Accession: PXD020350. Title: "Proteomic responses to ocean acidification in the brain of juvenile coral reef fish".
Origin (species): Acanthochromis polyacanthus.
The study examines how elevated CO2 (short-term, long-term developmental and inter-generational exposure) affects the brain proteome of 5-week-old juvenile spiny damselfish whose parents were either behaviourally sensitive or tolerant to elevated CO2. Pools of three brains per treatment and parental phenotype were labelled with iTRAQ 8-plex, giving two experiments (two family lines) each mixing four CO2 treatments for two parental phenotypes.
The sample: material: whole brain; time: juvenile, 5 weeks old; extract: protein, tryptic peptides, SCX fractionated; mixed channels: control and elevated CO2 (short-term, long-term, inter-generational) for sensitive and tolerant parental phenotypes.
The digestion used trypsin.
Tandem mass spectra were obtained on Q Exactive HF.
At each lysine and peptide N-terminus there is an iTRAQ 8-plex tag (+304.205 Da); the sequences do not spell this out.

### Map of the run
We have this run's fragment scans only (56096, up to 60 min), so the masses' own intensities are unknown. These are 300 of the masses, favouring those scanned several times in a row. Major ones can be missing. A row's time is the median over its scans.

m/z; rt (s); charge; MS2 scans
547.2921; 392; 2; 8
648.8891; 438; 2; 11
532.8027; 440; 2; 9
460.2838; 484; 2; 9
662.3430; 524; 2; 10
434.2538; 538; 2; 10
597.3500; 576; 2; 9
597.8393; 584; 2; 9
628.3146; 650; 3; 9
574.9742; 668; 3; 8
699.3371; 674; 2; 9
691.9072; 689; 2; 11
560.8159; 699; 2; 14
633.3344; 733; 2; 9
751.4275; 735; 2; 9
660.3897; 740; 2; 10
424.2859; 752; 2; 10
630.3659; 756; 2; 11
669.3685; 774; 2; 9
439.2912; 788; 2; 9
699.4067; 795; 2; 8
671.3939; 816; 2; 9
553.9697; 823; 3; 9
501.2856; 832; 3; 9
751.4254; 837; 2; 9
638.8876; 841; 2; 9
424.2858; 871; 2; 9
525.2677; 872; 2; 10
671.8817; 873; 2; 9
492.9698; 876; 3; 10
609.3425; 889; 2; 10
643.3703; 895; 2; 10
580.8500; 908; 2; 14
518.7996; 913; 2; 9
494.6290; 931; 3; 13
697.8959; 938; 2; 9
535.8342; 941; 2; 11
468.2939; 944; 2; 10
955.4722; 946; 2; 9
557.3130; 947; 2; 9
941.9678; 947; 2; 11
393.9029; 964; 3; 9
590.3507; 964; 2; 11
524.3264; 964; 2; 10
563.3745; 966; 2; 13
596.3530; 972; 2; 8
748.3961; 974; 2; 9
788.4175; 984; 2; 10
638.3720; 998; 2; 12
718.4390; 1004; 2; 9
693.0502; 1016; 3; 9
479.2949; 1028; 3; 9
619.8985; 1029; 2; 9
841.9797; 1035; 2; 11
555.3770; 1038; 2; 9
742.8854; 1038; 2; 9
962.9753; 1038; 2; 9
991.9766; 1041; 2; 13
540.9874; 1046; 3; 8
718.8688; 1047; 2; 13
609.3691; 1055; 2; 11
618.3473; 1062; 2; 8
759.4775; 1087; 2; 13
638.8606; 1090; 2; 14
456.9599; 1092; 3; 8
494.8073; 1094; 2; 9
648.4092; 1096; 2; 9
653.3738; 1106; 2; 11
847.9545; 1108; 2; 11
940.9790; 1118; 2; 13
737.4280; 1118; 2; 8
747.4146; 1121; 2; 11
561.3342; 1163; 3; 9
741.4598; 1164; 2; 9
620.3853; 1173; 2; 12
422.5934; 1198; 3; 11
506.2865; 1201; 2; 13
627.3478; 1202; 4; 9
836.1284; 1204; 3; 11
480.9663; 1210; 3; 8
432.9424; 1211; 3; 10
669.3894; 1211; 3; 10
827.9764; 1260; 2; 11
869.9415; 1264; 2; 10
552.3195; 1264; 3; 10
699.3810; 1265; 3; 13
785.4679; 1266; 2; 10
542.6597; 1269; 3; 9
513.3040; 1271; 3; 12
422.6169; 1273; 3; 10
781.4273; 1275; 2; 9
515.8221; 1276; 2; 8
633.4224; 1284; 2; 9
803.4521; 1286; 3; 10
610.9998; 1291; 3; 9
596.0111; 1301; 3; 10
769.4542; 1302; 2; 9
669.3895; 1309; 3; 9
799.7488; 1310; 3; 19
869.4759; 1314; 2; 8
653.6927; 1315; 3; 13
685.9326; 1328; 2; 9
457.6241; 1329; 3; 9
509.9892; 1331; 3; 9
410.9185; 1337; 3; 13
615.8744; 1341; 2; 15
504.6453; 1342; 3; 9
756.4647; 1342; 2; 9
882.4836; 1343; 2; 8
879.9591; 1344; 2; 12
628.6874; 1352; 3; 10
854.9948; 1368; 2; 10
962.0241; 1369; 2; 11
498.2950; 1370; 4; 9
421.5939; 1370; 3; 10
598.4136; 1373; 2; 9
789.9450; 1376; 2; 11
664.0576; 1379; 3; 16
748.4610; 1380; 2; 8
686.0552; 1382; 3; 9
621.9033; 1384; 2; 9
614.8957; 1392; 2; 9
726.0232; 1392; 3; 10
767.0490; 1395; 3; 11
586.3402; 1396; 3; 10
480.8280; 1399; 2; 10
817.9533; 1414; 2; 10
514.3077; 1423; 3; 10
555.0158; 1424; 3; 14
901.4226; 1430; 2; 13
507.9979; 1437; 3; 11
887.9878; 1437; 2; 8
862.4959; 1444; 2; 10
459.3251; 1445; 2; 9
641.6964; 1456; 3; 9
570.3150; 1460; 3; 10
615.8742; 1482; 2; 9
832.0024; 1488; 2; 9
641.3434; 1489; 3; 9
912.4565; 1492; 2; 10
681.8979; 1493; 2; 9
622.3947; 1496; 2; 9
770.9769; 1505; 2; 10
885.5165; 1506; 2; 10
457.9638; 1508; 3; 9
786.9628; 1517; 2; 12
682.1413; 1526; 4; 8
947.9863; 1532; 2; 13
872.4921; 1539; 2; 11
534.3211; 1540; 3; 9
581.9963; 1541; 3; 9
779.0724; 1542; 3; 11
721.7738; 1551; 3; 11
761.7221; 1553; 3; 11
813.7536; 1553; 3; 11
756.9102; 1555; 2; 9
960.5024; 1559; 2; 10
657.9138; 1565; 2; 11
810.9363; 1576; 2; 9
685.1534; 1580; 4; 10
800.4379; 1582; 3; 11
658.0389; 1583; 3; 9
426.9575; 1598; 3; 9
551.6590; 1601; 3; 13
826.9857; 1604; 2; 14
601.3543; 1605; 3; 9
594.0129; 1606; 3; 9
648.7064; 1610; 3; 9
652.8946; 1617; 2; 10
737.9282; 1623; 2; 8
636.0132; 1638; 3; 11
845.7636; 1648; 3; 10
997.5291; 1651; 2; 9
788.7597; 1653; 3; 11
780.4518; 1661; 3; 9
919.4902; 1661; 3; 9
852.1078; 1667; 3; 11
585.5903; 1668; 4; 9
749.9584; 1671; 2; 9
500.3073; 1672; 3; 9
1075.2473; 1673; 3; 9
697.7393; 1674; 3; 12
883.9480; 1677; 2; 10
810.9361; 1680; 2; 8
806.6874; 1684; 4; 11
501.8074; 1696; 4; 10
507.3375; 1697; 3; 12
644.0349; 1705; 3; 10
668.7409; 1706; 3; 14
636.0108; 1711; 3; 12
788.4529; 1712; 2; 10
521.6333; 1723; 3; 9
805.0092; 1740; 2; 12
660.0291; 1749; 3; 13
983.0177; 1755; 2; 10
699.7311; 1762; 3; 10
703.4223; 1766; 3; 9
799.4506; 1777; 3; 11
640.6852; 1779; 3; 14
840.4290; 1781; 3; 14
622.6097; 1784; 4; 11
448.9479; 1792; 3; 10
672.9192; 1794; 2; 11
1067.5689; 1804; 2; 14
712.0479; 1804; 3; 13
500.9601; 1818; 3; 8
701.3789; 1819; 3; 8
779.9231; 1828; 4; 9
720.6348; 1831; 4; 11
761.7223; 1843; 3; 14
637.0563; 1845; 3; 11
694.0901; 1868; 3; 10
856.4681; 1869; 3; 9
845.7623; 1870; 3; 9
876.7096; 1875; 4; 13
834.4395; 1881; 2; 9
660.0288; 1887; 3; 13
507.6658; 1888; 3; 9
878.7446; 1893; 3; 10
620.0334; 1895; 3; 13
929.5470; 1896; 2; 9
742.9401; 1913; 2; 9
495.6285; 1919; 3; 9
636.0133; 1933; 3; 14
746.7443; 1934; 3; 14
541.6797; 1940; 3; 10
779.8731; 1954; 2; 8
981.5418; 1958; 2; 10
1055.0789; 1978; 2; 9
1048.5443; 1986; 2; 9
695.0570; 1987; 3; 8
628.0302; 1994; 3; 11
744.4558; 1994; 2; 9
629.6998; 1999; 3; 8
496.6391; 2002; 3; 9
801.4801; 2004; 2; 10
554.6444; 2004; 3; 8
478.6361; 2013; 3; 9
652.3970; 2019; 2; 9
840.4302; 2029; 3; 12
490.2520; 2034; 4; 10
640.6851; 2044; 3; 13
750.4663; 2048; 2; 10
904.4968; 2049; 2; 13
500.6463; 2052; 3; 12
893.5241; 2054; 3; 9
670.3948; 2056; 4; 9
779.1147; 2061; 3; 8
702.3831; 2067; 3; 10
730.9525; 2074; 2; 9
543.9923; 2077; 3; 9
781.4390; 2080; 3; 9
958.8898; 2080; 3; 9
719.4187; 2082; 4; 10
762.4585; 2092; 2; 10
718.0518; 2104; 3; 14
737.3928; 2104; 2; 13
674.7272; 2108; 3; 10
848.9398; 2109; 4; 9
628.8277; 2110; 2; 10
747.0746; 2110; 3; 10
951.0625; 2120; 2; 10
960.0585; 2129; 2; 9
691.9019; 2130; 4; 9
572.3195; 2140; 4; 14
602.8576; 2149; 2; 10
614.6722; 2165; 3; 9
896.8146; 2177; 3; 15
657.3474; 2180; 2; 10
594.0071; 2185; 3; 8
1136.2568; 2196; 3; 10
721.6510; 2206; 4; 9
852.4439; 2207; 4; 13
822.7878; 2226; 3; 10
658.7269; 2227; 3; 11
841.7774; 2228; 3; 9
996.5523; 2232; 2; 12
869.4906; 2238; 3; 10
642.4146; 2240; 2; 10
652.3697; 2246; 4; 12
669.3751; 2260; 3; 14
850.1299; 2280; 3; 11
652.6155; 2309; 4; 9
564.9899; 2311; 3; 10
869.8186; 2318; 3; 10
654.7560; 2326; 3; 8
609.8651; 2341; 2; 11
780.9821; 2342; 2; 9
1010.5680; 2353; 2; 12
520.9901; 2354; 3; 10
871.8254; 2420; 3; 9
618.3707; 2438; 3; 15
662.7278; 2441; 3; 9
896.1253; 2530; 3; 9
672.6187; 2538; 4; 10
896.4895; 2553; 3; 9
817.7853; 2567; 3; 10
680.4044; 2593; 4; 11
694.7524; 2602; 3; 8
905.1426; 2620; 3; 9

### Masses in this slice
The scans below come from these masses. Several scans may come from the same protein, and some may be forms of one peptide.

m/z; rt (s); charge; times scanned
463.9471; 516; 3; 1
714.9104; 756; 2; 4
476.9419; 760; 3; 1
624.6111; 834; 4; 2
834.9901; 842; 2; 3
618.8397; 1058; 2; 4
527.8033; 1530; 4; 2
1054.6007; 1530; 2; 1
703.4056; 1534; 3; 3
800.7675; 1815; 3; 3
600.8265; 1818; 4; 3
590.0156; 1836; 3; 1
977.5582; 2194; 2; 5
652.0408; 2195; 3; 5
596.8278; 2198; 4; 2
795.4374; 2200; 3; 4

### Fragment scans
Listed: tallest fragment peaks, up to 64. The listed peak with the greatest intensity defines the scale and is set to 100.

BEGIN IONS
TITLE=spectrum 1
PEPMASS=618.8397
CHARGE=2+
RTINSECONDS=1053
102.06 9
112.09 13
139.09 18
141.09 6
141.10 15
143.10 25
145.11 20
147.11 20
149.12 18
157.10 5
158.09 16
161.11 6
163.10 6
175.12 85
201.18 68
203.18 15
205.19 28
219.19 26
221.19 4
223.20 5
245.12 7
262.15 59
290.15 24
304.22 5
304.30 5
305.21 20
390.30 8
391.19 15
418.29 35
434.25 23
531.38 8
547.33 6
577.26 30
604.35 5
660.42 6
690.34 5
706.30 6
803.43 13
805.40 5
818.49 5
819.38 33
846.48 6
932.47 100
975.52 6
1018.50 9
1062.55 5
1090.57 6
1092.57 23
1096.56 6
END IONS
Peak assignments: 175.12 y1, 262.15 y2, 391.19 y3, 577.26 y5, 706.30 y6, 819.38 y7, 418.29 b1, 531.38 b2, 660.42 b3, 846.48 b5, 975.52 b6, 1062.55 b7, 158.09 y1-NH3, 245.12 y2-NH3, 390.30 a1, 818.49 a5, 102.06 Imm-E, 112.09 Imm-R-NH3
Candidates, best first:
  LLEGEESR (99%)

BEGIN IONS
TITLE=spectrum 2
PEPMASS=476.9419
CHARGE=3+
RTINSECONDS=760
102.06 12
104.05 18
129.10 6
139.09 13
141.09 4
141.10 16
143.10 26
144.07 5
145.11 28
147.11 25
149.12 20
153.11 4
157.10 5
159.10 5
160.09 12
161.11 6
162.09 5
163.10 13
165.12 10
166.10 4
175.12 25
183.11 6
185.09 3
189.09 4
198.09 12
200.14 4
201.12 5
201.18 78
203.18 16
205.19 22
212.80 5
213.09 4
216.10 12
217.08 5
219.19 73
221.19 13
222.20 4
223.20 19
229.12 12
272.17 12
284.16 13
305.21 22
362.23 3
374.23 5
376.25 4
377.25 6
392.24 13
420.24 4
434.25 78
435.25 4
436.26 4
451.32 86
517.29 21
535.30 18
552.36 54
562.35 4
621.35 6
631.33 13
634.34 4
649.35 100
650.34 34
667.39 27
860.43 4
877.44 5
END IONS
Peak assignments: 451.32 y1, 552.36 y2, 667.39 y3, 434.25 b1, 535.30 b2, 649.35 b3, 877.44 b5, 517.29 b2-H2O, 631.33 b3-H2O, 860.43 b5-NH3, 621.35 a3, 102.06 Imm-E, 305.21 cleaved tag
Candidates, best first:
  ETNLDTK (99%)

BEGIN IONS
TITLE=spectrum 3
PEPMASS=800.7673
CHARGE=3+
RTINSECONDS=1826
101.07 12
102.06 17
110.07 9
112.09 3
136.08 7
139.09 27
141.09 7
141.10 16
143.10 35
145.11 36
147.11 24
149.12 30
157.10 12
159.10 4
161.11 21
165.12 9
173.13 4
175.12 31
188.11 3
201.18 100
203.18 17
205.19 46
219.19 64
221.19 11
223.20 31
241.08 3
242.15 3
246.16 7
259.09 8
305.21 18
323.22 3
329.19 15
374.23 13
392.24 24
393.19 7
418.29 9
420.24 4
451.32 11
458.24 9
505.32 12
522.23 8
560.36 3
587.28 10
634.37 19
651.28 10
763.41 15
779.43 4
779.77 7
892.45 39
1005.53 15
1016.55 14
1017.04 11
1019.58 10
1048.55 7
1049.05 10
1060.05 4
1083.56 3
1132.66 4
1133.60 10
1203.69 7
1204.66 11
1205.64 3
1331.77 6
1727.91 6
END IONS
Peak assignments: 175.12 y1, 246.16 y2, 393.19 y3, 522.23 y4, 651.28 y5, 1083.56 y6, 392.24 b1, 505.32 b2, 634.37 b3, 763.41 b4, 892.45 b5, 1005.53 b6, 1133.60 b7, 329.19 y3-CH4SO, 458.24 y4-CH4SO, 587.28 y5-CH4SO, 1019.58 y6-CH4SO, 1132.66 y7-CH4SO, 779.43 precursor-CH4SO 3+, 101.07 Imm-Q, 102.06 Imm-E, 112.09 Imm-R-NH3, 305.21 cleaved tag, 779.77 precursor-CH4SO 3+ iso1
Candidates, best first:
  SLEEEIQALKEEM[+15.9949]AR (99%)

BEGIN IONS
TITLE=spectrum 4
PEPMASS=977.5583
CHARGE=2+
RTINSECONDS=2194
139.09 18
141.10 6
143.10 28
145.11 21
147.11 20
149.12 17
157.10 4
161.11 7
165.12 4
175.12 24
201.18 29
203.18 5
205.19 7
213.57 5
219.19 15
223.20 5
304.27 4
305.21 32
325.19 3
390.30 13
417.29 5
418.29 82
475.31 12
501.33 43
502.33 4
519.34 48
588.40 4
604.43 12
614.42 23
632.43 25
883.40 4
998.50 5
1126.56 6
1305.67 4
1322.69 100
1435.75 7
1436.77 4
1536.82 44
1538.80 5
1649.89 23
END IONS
Peak assignments: 175.12 y1, 998.50 y8, 1126.56 y9, 1322.69 y11, 1536.82 y13, 418.29 b1, 519.34 b2, 632.43 b3, 1305.67 y11-NH3, 501.33 b2-H2O, 614.42 b3-H2O, 390.30 a1, 604.43 a3, 325.19 int PVQ, 305.21 cleaved tag
Candidates, best first:
  ITIPVQSFSNLQFR (90%)

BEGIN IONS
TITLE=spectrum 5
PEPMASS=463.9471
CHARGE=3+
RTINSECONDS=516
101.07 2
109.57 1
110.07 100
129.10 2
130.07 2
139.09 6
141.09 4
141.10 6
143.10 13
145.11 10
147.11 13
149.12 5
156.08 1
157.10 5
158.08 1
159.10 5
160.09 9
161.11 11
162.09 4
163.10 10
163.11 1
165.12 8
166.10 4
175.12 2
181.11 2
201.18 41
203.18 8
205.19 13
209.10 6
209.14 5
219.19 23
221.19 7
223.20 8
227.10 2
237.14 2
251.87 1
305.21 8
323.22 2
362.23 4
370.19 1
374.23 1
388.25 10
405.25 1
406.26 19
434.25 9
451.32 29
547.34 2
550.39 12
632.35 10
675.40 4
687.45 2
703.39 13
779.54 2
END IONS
Peak assignments: 451.32 y1, 550.39 y2, 687.45 y3, 406.26 b1, 632.35 b3, 703.39 b4, 675.40 a4, 110.07 Imm-H, 305.21 cleaved tag
Candidates, best first:
  TPEAHVK (75%)

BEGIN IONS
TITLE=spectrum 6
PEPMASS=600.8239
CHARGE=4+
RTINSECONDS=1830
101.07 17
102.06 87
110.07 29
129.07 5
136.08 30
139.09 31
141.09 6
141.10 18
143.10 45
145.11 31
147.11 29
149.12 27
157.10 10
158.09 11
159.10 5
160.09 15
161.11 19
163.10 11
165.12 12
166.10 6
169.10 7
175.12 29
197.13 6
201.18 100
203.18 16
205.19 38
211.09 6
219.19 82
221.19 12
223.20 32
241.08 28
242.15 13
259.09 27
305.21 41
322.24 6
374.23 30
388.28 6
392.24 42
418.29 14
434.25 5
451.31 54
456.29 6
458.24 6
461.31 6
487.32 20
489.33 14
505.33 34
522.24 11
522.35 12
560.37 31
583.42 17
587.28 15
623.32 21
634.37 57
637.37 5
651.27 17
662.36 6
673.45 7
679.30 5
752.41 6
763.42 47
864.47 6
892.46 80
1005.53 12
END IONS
The same neutral mass as scan 3, at another charge and at about the same time. Shared peaks include that scan's b2, b3, b4, b5, b6, y1, y4 and y5.
Peak assignments: 175.12 y1, 522.24 y4, 651.27 y5, 392.24 b1, 505.33 b2, 634.37 b3, 763.42 b4, 892.46 b5, 1005.53 b6, 158.09 y1-NH3, 458.24 y4-CH4SO, 587.28 y5-CH4SO, 487.32 b2-H2O, 101.07 Imm-Q, 102.06 Imm-E, 305.21 cleaved tag
Candidates, best first:
  SLEEEIQALKEEM[+15.9949]AR (90%)

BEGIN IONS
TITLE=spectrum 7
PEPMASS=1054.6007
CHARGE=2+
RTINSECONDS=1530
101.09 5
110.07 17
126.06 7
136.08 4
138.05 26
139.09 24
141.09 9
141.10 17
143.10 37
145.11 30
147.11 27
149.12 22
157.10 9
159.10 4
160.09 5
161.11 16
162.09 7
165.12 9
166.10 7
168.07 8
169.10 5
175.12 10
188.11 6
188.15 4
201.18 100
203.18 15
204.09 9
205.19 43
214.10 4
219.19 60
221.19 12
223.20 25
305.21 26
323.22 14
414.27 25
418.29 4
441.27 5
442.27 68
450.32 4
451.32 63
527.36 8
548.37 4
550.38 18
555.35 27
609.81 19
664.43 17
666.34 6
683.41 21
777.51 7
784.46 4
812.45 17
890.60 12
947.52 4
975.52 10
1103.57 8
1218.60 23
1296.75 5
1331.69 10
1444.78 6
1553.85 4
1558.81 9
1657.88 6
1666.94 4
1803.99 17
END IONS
Peak assignments: 451.32 y1, 550.38 y2, 664.43 y3, 777.51 y4, 890.60 y5, 1296.75 y8, 1553.85 y10, 1666.94 y11, 442.27 b1, 555.35 b2, 683.41 b3, 812.45 b4, 975.52 b5, 1103.57 b6, 1218.60 b7, 609.81 b7 2+, 1331.69 b8, 666.34 b8 2+, 1444.78 b9, 1558.81 b10, 1657.88 b11, 414.27 a1, 527.36 a2, 784.46 a4, 947.52 a5, 110.07 Imm-H, 136.08 Imm-Y, 305.21 cleaved tag
Candidates, best first:
  HLQEYQDLLNVK (99%)

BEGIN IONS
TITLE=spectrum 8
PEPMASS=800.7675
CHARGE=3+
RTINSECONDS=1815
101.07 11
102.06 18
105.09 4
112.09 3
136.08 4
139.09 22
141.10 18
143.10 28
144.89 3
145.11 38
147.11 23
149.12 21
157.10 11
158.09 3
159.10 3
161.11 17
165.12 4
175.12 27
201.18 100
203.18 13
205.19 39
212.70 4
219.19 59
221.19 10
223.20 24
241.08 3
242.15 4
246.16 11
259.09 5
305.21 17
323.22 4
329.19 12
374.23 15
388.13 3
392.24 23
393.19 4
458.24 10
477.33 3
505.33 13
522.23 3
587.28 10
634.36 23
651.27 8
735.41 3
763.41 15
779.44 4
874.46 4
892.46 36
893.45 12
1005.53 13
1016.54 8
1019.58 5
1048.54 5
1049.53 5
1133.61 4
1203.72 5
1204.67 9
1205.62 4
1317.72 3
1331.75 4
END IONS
Same precursor as scan 3 and at about the same time. Recurring here: that scan's b5, b6, b7, y1, y2, y3, y4 and y5.
Peak assignments: 175.12 y1, 246.16 y2, 393.19 y3, 522.23 y4, 651.27 y5, 392.24 b1, 505.33 b2, 634.36 b3, 763.41 b4, 892.46 b5, 1005.53 b6, 1133.61 b7, 1317.72 b9, 158.09 y1-NH3, 329.19 y3-CH4SO, 458.24 y4-CH4SO, 587.28 y5-CH4SO, 1019.58 y6-CH4SO, 1331.75 y9-CH4SO, 874.46 b5-H2O, 477.33 a2, 735.41 a4, 779.44 precursor-CH4SO 3+, 388.13 int EEE, 101.07 Imm-Q, 102.06 Imm-E, 112.09 Imm-R-NH3, 305.21 cleaved tag
Candidates, best first:
  SLEEEIQALKEEM[+15.9949]AR (99%)

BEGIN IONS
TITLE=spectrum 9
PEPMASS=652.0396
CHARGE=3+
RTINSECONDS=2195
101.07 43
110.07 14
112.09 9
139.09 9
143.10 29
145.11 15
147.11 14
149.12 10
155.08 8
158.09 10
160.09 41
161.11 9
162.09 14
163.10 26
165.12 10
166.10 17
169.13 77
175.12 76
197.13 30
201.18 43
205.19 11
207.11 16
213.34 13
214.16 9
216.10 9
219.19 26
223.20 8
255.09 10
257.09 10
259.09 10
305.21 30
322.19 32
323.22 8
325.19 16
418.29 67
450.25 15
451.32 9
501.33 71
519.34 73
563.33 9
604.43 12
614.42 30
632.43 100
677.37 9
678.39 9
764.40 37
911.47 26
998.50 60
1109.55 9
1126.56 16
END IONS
Same neutral mass as scan 4, in a different charge state and at about the same time. The peaks in common include that scan's b1, b2, b3, y1, y8 and y9.
Peak assignments: 175.12 y1, 322.19 y2, 450.25 y3, 563.33 y4, 677.37 y5, 764.40 y6, 911.47 y7, 998.50 y8, 1126.56 y9, 418.29 b1, 519.34 b2, 632.43 b3, 158.09 y1-NH3, 1109.55 y9-NH3, 501.33 b2-H2O, 614.42 b3-H2O, 604.43 a3, 169.13 int PV-CO, 197.13 int PV, 216.10 int QS, 325.19 int PVQ, 101.07 Imm-Q, 112.09 Imm-R-NH3, 305.21 cleaved tag
Candidates, best first:
  ITIPVQSFSNLQFR (99%)

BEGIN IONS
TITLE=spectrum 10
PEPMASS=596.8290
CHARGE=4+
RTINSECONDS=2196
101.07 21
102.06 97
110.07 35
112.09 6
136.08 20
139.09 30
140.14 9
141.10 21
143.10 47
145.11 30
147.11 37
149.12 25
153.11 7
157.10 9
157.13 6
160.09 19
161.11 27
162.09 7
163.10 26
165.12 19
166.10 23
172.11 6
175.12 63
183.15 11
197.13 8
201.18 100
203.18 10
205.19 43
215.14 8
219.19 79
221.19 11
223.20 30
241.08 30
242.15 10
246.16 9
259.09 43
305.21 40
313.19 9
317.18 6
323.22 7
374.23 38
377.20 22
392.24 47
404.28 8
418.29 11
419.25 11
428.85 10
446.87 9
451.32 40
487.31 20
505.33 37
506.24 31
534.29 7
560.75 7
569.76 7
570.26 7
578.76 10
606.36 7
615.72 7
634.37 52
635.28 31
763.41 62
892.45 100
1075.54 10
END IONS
Relative to scan 6, the neutral mass is about 15.98 Da lighter. Recurring here: scan 6's b1, b2, b3, b4, b5 and y1. Moved by the same mass: scan 6's y5 to 635.28.
Peak assignments: 175.12 y1, 246.16 y2, 377.20 y3, 506.24 y4, 635.28 y5, 534.29 y6 2+, 392.24 b1, 505.33 b2, 634.37 b3, 763.41 b4, 892.45 b5, 487.31 b2-H2O, 101.07 Imm-Q, 102.06 Imm-E, 112.09 Imm-R-NH3, 305.21 cleaved tag
Candidates, best first:
  SLEEEIQALKEEMAR (99%)

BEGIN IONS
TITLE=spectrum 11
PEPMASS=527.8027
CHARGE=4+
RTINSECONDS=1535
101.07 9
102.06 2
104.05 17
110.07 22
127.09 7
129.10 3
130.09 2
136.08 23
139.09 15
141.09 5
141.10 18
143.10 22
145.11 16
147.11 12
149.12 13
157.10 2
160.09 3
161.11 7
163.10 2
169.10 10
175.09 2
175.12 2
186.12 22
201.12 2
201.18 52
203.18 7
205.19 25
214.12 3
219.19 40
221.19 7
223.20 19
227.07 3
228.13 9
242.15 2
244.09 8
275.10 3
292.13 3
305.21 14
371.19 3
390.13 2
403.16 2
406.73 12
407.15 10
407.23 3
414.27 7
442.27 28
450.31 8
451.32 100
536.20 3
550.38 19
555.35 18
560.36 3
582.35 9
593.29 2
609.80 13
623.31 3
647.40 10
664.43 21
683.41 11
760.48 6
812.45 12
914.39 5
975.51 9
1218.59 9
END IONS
The same neutral mass as scan 7, in a different charge state and at about the same time. Recurring here: that scan's b3, b4, b5, b7, b7 2+, y1, y2 and y3.
Peak assignments: 451.32 y1, 550.38 y2, 664.43 y3, 442.27 b1, 555.35 b2, 683.41 b3, 812.45 b4, 406.73 b4 2+, 975.51 b5, 1218.59 b7, 609.80 b7 2+, 647.40 y3-NH3, 760.48 y4-NH3, 414.27 a1, 186.12 int NV-CO, 214.12 int NV, 228.13 int LN, 242.15 int LQ, 244.09 int QD, 292.13 int YQ, 371.19 int LQE, 407.15 int YQD, 536.20 int EYQD, 101.07 Imm-Q, 102.06 Imm-E, 110.07 Imm-H, 136.08 Imm-Y, 305.21 cleaved tag
Candidates, best first:
  HLQEYQDLLNVK (99%)

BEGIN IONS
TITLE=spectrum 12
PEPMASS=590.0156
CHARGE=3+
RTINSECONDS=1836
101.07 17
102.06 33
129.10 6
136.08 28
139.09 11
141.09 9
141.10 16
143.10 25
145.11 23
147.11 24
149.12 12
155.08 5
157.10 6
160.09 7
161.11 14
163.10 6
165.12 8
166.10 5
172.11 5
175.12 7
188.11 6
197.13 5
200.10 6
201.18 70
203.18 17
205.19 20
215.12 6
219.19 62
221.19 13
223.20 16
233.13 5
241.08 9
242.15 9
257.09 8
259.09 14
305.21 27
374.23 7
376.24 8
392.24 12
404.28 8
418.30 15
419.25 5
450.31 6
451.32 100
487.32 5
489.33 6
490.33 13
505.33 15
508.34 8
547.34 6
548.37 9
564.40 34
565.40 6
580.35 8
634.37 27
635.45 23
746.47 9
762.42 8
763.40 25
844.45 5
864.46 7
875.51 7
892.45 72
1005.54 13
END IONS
Relative to scan 10, the neutral mass is about 616.26 Da lighter. The peaks in common include scan 10's b1, b2, b3 and b5.
Peak assignments: 451.32 y1, 564.40 y2, 635.45 y3, 392.24 b1, 505.33 b2, 634.37 b3, 892.45 b5, 1005.54 b6, 746.47 y4-NH3, 487.32 b2-H2O, 864.46 a5, 101.07 Imm-Q, 102.06 Imm-E, 305.21 cleaved tag
Candidates, best first:
  SLEEEIQALK (98%)

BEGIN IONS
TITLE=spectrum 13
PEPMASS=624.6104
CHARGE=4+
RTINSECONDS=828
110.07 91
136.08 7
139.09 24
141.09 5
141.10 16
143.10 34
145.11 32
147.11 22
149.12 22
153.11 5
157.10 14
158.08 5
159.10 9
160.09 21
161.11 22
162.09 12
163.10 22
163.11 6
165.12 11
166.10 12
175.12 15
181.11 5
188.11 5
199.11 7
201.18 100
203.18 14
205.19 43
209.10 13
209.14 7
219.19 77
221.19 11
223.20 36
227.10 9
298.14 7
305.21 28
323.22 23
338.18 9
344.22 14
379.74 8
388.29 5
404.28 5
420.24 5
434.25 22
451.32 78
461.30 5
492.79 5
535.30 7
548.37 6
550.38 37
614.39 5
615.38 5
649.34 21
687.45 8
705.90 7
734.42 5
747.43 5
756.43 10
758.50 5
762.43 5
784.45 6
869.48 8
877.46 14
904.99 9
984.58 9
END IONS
Compared with scan 2, the neutral mass is about 1066.61 Da heavier. Recurring here: that scan's b1, b2, b3, b5 and y1.
Peak assignments: 451.32 y1, 550.38 y2, 687.45 y3, 344.22 y3 2+, 379.74 y4 2+, 984.58 y6, 492.79 y6 2+, 434.25 b1, 535.30 b2, 649.34 b3, 762.43 b4, 877.46 b5, 705.90 b7 2+, 756.43 b8 2+, 869.48 b10 2+, 904.99 b11 2+, 747.43 b8-H2O 2+, 298.14 int PEA, 110.07 Imm-H, 305.21 cleaved tag
Candidates, best first:
  ETNLDTKTPEAHVK (99%)

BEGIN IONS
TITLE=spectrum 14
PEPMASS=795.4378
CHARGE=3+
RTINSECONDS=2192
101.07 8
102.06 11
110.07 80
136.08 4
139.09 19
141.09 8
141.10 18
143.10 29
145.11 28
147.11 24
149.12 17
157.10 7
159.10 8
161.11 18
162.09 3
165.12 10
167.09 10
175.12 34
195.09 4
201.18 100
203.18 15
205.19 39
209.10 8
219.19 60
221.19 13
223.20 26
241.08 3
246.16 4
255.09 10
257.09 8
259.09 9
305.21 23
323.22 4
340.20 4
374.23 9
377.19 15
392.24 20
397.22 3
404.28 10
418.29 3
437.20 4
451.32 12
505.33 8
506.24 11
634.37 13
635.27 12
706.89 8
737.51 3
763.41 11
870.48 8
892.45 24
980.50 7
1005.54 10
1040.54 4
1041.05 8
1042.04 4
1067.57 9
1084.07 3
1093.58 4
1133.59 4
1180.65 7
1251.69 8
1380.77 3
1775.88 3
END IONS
The same neutral mass as scan 10, in a different charge state and at about the same time. Shared peaks include scan 10's b3, b4, b5, y1, y2, y3, y4 and y5.
Peak assignments: 175.12 y1, 246.16 y2, 377.19 y3, 506.24 y4, 635.27 y5, 1067.57 y6, 1180.65 y7, 1251.69 y8, 392.24 b1, 505.33 b2, 634.37 b3, 763.41 b4, 892.45 b5, 1005.54 b6, 1133.59 b7, 101.07 Imm-Q, 102.06 Imm-E, 305.21 cleaved tag
Candidates, best first:
  SLEEEIQALKEEMAR (99%)

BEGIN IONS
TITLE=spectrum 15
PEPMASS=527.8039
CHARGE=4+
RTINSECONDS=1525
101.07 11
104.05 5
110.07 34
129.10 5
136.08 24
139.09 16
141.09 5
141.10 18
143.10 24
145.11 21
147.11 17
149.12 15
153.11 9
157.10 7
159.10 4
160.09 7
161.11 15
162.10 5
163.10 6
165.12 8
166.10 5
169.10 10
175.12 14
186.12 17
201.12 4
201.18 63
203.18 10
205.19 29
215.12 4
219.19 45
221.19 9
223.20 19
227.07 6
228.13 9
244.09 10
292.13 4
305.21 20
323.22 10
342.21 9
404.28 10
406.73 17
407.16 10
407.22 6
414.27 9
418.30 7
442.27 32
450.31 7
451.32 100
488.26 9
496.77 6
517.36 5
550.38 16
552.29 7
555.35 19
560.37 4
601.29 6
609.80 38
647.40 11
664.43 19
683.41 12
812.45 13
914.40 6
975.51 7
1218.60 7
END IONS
Same neutral mass as scan 7, at another charge and at about the same time. Shared peaks include scan 7's b3, b4, b5, b7, b7 2+, y1, y2 and y3.
Peak assignments: 451.32 y1, 550.38 y2, 664.43 y3, 442.27 b1, 555.35 b2, 683.41 b3, 342.21 b3 2+, 812.45 b4, 406.73 b4 2+, 975.51 b5, 488.26 b5 2+, 552.29 b6 2+, 1218.60 b7, 609.80 b7 2+, 647.40 y3-NH3, 601.29 b7-NH3 2+, 414.27 a1, 228.13 int LN, 244.09 int QD, 292.13 int YQ, 407.16 int YQD, 101.07 Imm-Q, 110.07 Imm-H, 136.08 Imm-Y, 305.21 cleaved tag
Candidates, best first:
  HLQEYQDLLNVK (99%)

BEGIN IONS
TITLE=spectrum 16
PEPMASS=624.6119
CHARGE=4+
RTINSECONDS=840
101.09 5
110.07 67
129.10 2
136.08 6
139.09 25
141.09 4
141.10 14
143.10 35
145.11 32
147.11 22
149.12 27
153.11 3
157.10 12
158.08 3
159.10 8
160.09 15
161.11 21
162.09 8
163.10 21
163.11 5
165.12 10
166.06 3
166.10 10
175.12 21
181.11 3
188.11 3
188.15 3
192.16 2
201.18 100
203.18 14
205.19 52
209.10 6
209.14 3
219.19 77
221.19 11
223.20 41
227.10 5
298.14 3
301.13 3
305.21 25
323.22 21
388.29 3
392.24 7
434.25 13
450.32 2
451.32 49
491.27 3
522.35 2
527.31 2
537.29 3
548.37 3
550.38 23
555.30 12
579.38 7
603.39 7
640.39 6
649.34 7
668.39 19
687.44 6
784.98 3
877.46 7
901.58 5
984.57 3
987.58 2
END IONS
Same precursor as scan 13 and at about the same time. The peaks in common include scan 13's b1, b3, b5, y1, y2, y3 and y6.
Peak assignments: 451.32 y1, 550.38 y2, 687.44 y3, 984.57 y6, 434.25 b1, 649.34 b3, 877.46 b5, 110.07 Imm-H, 305.21 cleaved tag
Candidates, best first:
  ETNLDTKTPEAHVK (99%)

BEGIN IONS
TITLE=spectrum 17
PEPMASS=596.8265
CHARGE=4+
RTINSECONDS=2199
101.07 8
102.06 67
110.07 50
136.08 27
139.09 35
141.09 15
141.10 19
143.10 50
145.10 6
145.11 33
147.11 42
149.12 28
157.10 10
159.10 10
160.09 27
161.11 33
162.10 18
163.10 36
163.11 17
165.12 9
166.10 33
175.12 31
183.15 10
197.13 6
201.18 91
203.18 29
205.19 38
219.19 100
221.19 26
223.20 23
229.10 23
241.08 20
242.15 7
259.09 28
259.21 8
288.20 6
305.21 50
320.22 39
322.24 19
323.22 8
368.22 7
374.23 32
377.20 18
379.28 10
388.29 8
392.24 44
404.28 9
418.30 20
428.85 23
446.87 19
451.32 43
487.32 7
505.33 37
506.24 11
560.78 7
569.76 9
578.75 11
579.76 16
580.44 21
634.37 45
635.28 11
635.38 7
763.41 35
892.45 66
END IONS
The same precursor as scan 10 and at about the same time. Shared peaks include scan 10's b2, b3, b4, b5, y1, y3, y4 and y5.
Peak assignments: 175.12 y1, 377.20 y3, 506.24 y4, 635.28 y5, 392.24 b1, 505.33 b2, 634.37 b3, 763.41 b4, 892.45 b5, 487.32 b2-H2O, 101.07 Imm-Q, 102.06 Imm-E, 305.21 cleaved tag
Candidates, best first:
  SLEEEIQALKEEMAR (99%)

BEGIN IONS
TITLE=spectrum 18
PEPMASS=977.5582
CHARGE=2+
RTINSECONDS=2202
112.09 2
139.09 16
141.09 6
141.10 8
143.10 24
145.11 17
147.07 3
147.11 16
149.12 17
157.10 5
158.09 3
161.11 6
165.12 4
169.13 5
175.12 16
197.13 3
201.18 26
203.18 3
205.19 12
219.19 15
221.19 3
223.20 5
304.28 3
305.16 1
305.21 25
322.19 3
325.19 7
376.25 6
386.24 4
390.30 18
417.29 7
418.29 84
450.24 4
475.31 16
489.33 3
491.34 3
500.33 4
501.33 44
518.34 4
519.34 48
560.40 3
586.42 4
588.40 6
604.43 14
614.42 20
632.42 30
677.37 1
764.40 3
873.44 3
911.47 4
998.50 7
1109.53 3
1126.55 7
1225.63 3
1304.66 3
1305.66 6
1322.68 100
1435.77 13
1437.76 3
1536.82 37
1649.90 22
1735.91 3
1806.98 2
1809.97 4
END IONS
Same precursor as scan 4 and at about the same time. Shared peaks include that scan's b1, b2, b3, y1, y8, y9, y11 and y13.
Peak assignments: 175.12 y1, 322.19 y2, 450.24 y3, 677.37 y5, 764.40 y6, 911.47 y7, 998.50 y8, 1126.55 y9, 1225.63 y10, 1322.68 y11, 1435.77 y12, 1536.82 y13, 418.29 b1, 519.34 b2, 632.42 b3, 158.09 y1-NH3, 305.16 y2-NH3, 1109.53 y9-NH3, 1304.66 y11-H2O, 1305.66 y11-NH3, 501.33 b2-H2O, 614.42 b3-H2O, 390.30 a1, 491.34 a2, 604.43 a3, 169.13 int PV-CO, 197.13 int PV, 325.19 int PVQ, 112.09 Imm-R-NH3, 305.21 cleaved tag
Candidates, best first:
  ITIPVQSFSNLQFR (99%)

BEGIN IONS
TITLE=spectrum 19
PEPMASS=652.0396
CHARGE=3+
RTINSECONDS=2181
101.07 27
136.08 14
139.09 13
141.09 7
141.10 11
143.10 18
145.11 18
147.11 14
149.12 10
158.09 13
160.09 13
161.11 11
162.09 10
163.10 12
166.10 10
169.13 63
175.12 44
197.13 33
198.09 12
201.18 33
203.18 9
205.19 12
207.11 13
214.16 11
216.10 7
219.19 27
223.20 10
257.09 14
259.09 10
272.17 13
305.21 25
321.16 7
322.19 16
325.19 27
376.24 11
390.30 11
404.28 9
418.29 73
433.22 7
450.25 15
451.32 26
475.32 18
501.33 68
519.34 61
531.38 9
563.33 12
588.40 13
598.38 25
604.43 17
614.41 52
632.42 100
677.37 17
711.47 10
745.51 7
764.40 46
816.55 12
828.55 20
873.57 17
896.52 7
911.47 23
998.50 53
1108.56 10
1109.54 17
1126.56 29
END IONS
Same precursor as scan 9 and at about the same time. The peaks in common include scan 9's y2, y3, y4, y5, y6, y7, y8 and y9.
Peak assignments: 175.12 y1, 322.19 y2, 450.25 y3, 563.33 y4, 677.37 y5, 764.40 y6, 911.47 y7, 998.50 y8, 1126.56 y9, 418.29 b1, 519.34 b2, 632.42 b3, 828.55 b5, 158.09 y1-NH3, 433.22 y3-NH3, 1108.56 y9-H2O, 1109.54 y9-NH3, 501.33 b2-H2O, 614.41 b3-H2O, 711.47 b4-H2O, 390.30 a1, 604.43 a3, 169.13 int PV-CO, 197.13 int PV, 198.09 int QS-H2O, 216.10 int QS, 325.19 int PVQ, 101.07 Imm-Q, 305.21 cleaved tag
Candidates, best first:
  ITIPVQSFSNLQFR (99%)

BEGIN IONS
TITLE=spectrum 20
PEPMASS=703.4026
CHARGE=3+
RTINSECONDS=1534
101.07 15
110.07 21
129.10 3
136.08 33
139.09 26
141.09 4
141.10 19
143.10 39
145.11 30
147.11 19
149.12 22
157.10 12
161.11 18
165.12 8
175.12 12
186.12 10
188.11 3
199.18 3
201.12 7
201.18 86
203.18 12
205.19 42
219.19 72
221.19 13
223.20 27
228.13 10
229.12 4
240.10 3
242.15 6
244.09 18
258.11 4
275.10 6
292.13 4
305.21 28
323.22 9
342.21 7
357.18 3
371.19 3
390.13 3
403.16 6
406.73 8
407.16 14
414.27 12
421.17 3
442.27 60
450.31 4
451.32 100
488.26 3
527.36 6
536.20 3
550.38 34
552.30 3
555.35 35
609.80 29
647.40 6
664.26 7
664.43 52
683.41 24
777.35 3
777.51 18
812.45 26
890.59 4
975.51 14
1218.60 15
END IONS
Same neutral mass as scan 15, at another charge and at about the same time. Recurring here: scan 15's b4 2+, b5, b5 2+, b7, b7 2+, y1, y2 and y3.
Peak assignments: 451.32 y1, 550.38 y2, 664.43 y3, 777.51 y4, 890.59 y5, 442.27 b1, 555.35 b2, 683.41 b3, 342.21 b3 2+, 812.45 b4, 406.73 b4 2+, 975.51 b5, 488.26 b5 2+, 1218.60 b7, 609.80 b7 2+, 647.40 y3-NH3, 414.27 a1, 527.36 a2, 201.12 int DL-CO, 228.13 int LN, 229.12 int DL, 240.10 int QE-H2O, 242.15 int LQ, 244.09 int QD, 258.11 int QE, 292.13 int YQ, 357.18 int QDL, 371.19 int LQE, 403.16 int QEY-H2O, 407.16 int YQD, 421.17 int QEY, 536.20 int EYQD, 101.07 Imm-Q, 110.07 Imm-H, 136.08 Imm-Y, 305.21 cleaved tag
Candidates, best first:
  HLQEYQDLLNVK (99%)

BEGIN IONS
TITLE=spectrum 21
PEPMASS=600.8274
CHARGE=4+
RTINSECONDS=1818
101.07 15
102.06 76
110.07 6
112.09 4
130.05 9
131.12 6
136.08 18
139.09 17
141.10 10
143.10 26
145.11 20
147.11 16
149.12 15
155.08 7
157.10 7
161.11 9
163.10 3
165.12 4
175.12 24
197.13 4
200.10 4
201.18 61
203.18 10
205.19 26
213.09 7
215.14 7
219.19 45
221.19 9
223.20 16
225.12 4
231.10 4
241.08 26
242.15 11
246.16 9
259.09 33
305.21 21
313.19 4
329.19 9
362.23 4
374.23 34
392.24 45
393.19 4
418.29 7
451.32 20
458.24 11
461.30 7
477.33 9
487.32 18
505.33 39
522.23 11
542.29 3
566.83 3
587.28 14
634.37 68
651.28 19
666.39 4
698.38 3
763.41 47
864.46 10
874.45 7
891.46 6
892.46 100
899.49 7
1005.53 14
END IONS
Same neutral mass as scan 8, at another charge and at about the same time. Shared peaks include that scan's b4, b5, b6, y1, y2, y3, y4 and y5.
Peak assignments: 175.12 y1, 246.16 y2, 393.19 y3, 522.23 y4, 651.28 y5, 542.29 y6 2+, 698.38 y9 2+, 392.24 b1, 505.33 b2, 634.37 b3, 763.41 b4, 892.46 b5, 1005.53 b6, 329.19 y3-CH4SO, 458.24 y4-CH4SO, 587.28 y5-CH4SO, 666.39 y9-CH4SO 2+, 487.32 b2-H2O, 874.45 b5-H2O, 477.33 a2, 864.46 a5, 313.19 int IQA, 101.07 Imm-Q, 102.06 Imm-E, 112.09 Imm-R-NH3, 305.21 cleaved tag
Candidates, best first:
  SLEEEIQALKEEM[+15.9949]AR (99%)

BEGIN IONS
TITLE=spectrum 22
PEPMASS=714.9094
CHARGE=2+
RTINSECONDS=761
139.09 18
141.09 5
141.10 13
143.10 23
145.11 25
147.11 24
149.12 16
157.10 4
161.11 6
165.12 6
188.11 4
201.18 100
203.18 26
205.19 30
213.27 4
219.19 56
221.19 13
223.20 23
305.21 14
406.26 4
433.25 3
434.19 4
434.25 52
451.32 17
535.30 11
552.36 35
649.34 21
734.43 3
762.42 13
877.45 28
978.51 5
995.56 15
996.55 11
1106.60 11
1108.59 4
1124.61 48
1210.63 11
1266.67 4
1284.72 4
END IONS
The same neutral mass as scan 2, at another charge and at about the same time. The peaks in common include that scan's b1, b2, b3, b5, y1 and y2.
Peak assignments: 451.32 y1, 552.36 y2, 995.56 y6, 434.25 b1, 535.30 b2, 649.34 b3, 762.42 b4, 877.45 b5, 406.26 a1, 734.43 a4, 305.21 cleaved tag
Candidates, best first:
  ETNLDTK (99%)

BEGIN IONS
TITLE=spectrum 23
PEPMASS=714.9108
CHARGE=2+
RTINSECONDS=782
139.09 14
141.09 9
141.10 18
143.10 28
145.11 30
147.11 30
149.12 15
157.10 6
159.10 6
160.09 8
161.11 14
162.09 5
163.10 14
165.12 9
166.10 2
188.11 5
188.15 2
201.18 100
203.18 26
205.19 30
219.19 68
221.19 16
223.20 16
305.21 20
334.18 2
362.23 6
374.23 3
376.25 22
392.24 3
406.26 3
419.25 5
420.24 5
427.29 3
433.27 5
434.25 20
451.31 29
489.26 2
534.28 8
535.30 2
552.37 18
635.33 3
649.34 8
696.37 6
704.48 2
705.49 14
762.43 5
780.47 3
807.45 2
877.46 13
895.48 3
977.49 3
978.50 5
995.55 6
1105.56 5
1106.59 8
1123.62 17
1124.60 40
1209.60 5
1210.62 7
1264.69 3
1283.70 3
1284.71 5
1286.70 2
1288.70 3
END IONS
Same precursor as scan 22 and at about the same time. Recurring here: that scan's b1, b2, b3, b4, b5, y1, y2 and y6.
Peak assignments: 451.31 y1, 552.37 y2, 780.47 y4, 995.55 y6, 434.25 b1, 535.30 b2, 649.34 b3, 762.43 b4, 877.46 b5, 978.50 b6, 406.26 a1, 305.21 cleaved tag
Candidates, best first:
  ETNLDTK (90%)

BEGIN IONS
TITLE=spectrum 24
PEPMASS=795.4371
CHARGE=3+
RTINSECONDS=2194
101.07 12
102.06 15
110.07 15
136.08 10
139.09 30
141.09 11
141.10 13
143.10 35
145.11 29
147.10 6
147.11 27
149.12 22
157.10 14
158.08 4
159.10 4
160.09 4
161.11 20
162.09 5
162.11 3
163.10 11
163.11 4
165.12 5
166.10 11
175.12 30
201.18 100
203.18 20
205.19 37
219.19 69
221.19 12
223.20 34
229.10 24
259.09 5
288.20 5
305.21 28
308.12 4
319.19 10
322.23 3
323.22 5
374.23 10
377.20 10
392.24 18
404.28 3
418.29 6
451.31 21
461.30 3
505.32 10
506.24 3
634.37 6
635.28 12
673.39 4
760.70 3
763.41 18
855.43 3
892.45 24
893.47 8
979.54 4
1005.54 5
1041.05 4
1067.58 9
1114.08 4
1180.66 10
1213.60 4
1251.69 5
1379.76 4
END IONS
The same precursor as scan 14 and at about the same time. Recurring here: that scan's b6, y1, y3, y4, y5, y6, y7 and y8.
Peak assignments: 175.12 y1, 377.20 y3, 506.24 y4, 635.28 y5, 1067.58 y6, 1180.66 y7, 1251.69 y8, 1379.76 y9, 392.24 b1, 505.32 b2, 634.37 b3, 763.41 b4, 892.45 b5, 1005.54 b6, 101.07 Imm-Q, 102.06 Imm-E
Candidates, best first:
  SLEEEIQALKEEMAR (99%)

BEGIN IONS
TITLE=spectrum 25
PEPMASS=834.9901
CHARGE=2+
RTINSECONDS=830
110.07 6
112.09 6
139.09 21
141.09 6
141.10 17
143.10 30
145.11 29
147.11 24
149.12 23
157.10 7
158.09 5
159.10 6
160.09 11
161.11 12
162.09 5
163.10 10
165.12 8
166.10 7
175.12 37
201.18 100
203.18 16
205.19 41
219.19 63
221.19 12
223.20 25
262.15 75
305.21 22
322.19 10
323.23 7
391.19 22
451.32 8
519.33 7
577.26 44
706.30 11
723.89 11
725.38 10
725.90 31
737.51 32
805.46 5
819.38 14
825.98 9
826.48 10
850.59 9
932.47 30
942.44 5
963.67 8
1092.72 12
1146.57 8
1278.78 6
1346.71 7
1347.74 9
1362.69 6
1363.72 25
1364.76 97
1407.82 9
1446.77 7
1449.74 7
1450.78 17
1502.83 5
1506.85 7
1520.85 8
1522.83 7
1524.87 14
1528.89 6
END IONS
Against scan 1, this peptide measures about 432.30 Da heavier. Shared peaks include that scan's y1, y2, y3, y5, y6 and y7. Shifted by that mass: that scan's b1 to 850.59 (b2 here), b2 to 963.67 (b3 here), b3 to 1092.72 (b4 here), b5 to 1278.78 (b6 here), b6 to 1407.82 (b7 here).
Peak assignments: 175.12 y1, 262.15 y2, 391.19 y3, 577.26 y5, 706.30 y6, 819.38 y7, 932.47 y8, 737.51 b1, 850.59 b2, 963.67 b3, 1092.72 b4, 1278.78 b6, 1407.82 b7, 158.09 y1-NH3, 825.98 precursor-H2O 2+, 826.48 precursor-NH3 2+, 112.09 Imm-R-NH3, 305.21 cleaved tag
Candidates, best first:
  KLLEGEESR (99%)

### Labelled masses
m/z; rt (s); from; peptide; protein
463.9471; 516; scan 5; TPEAHVK (uncertain); Glial fibrillary acidic protein (A0A3Q1G9U1), if the peptide is right
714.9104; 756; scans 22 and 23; ETNLDTK; Glial fibrillary acidic protein (A0A3Q1G9U1)
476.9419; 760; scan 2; ETNLDTK; Glial fibrillary acidic protein (A0A3Q1G9U1)
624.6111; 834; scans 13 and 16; ETNLDTKTPEAHVK; Glial fibrillary acidic protein (A0A3Q1G9U1)
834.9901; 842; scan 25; KLLEGEESR; Glial fibrillary acidic protein (A0A3Q1G9U1)
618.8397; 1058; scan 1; LLEGEESR; Glial fibrillary acidic protein (A0A3Q1G9U1)
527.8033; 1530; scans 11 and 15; HLQEYQDLLNVK; Glial fibrillary acidic protein (A0A3Q1G9U1)
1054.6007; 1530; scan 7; HLQEYQDLLNVK; Glial fibrillary acidic protein (A0A3Q1G9U1)
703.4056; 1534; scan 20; HLQEYQDLLNVK; Glial fibrillary acidic protein (A0A3Q1G9U1)
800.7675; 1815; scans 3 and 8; SLEEEIQALKEEM[+15.9949]AR; Glial fibrillary acidic protein (A0A3Q1G9U1)
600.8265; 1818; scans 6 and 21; SLEEEIQALKEEM[+15.9949]AR; Glial fibrillary acidic protein (A0A3Q1G9U1)
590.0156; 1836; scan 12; SLEEEIQALK; Glial fibrillary acidic protein (A0A3Q1G9U1)
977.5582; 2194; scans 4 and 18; ITIPVQSFSNLQFR; Glial fibrillary acidic protein (A0A3Q1G9U1)
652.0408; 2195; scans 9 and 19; ITIPVQSFSNLQFR; Glial fibrillary acidic protein (A0A3Q1G9U1)
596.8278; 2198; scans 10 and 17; SLEEEIQALKEEMAR; Glial fibrillary acidic protein (A0A3Q1G9U1)
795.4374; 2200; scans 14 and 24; SLEEEIQALKEEMAR; Glial fibrillary acidic protein (A0A3Q1G9U1)

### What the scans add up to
- Scans 1, 2, 3, 4, 6, 7, 8, 9, 10, 11, 12, 13, 14, 15, 16, 17, 18, 19, 20, 21, 22, 23, 24 and 25: 8 peptides of Glial fibrillary acidic protein (A0A3Q1G9U1). These scans cover residues 350-376, 388-410 and 416-429 of its 456 residues. Scan 5 may belong here too.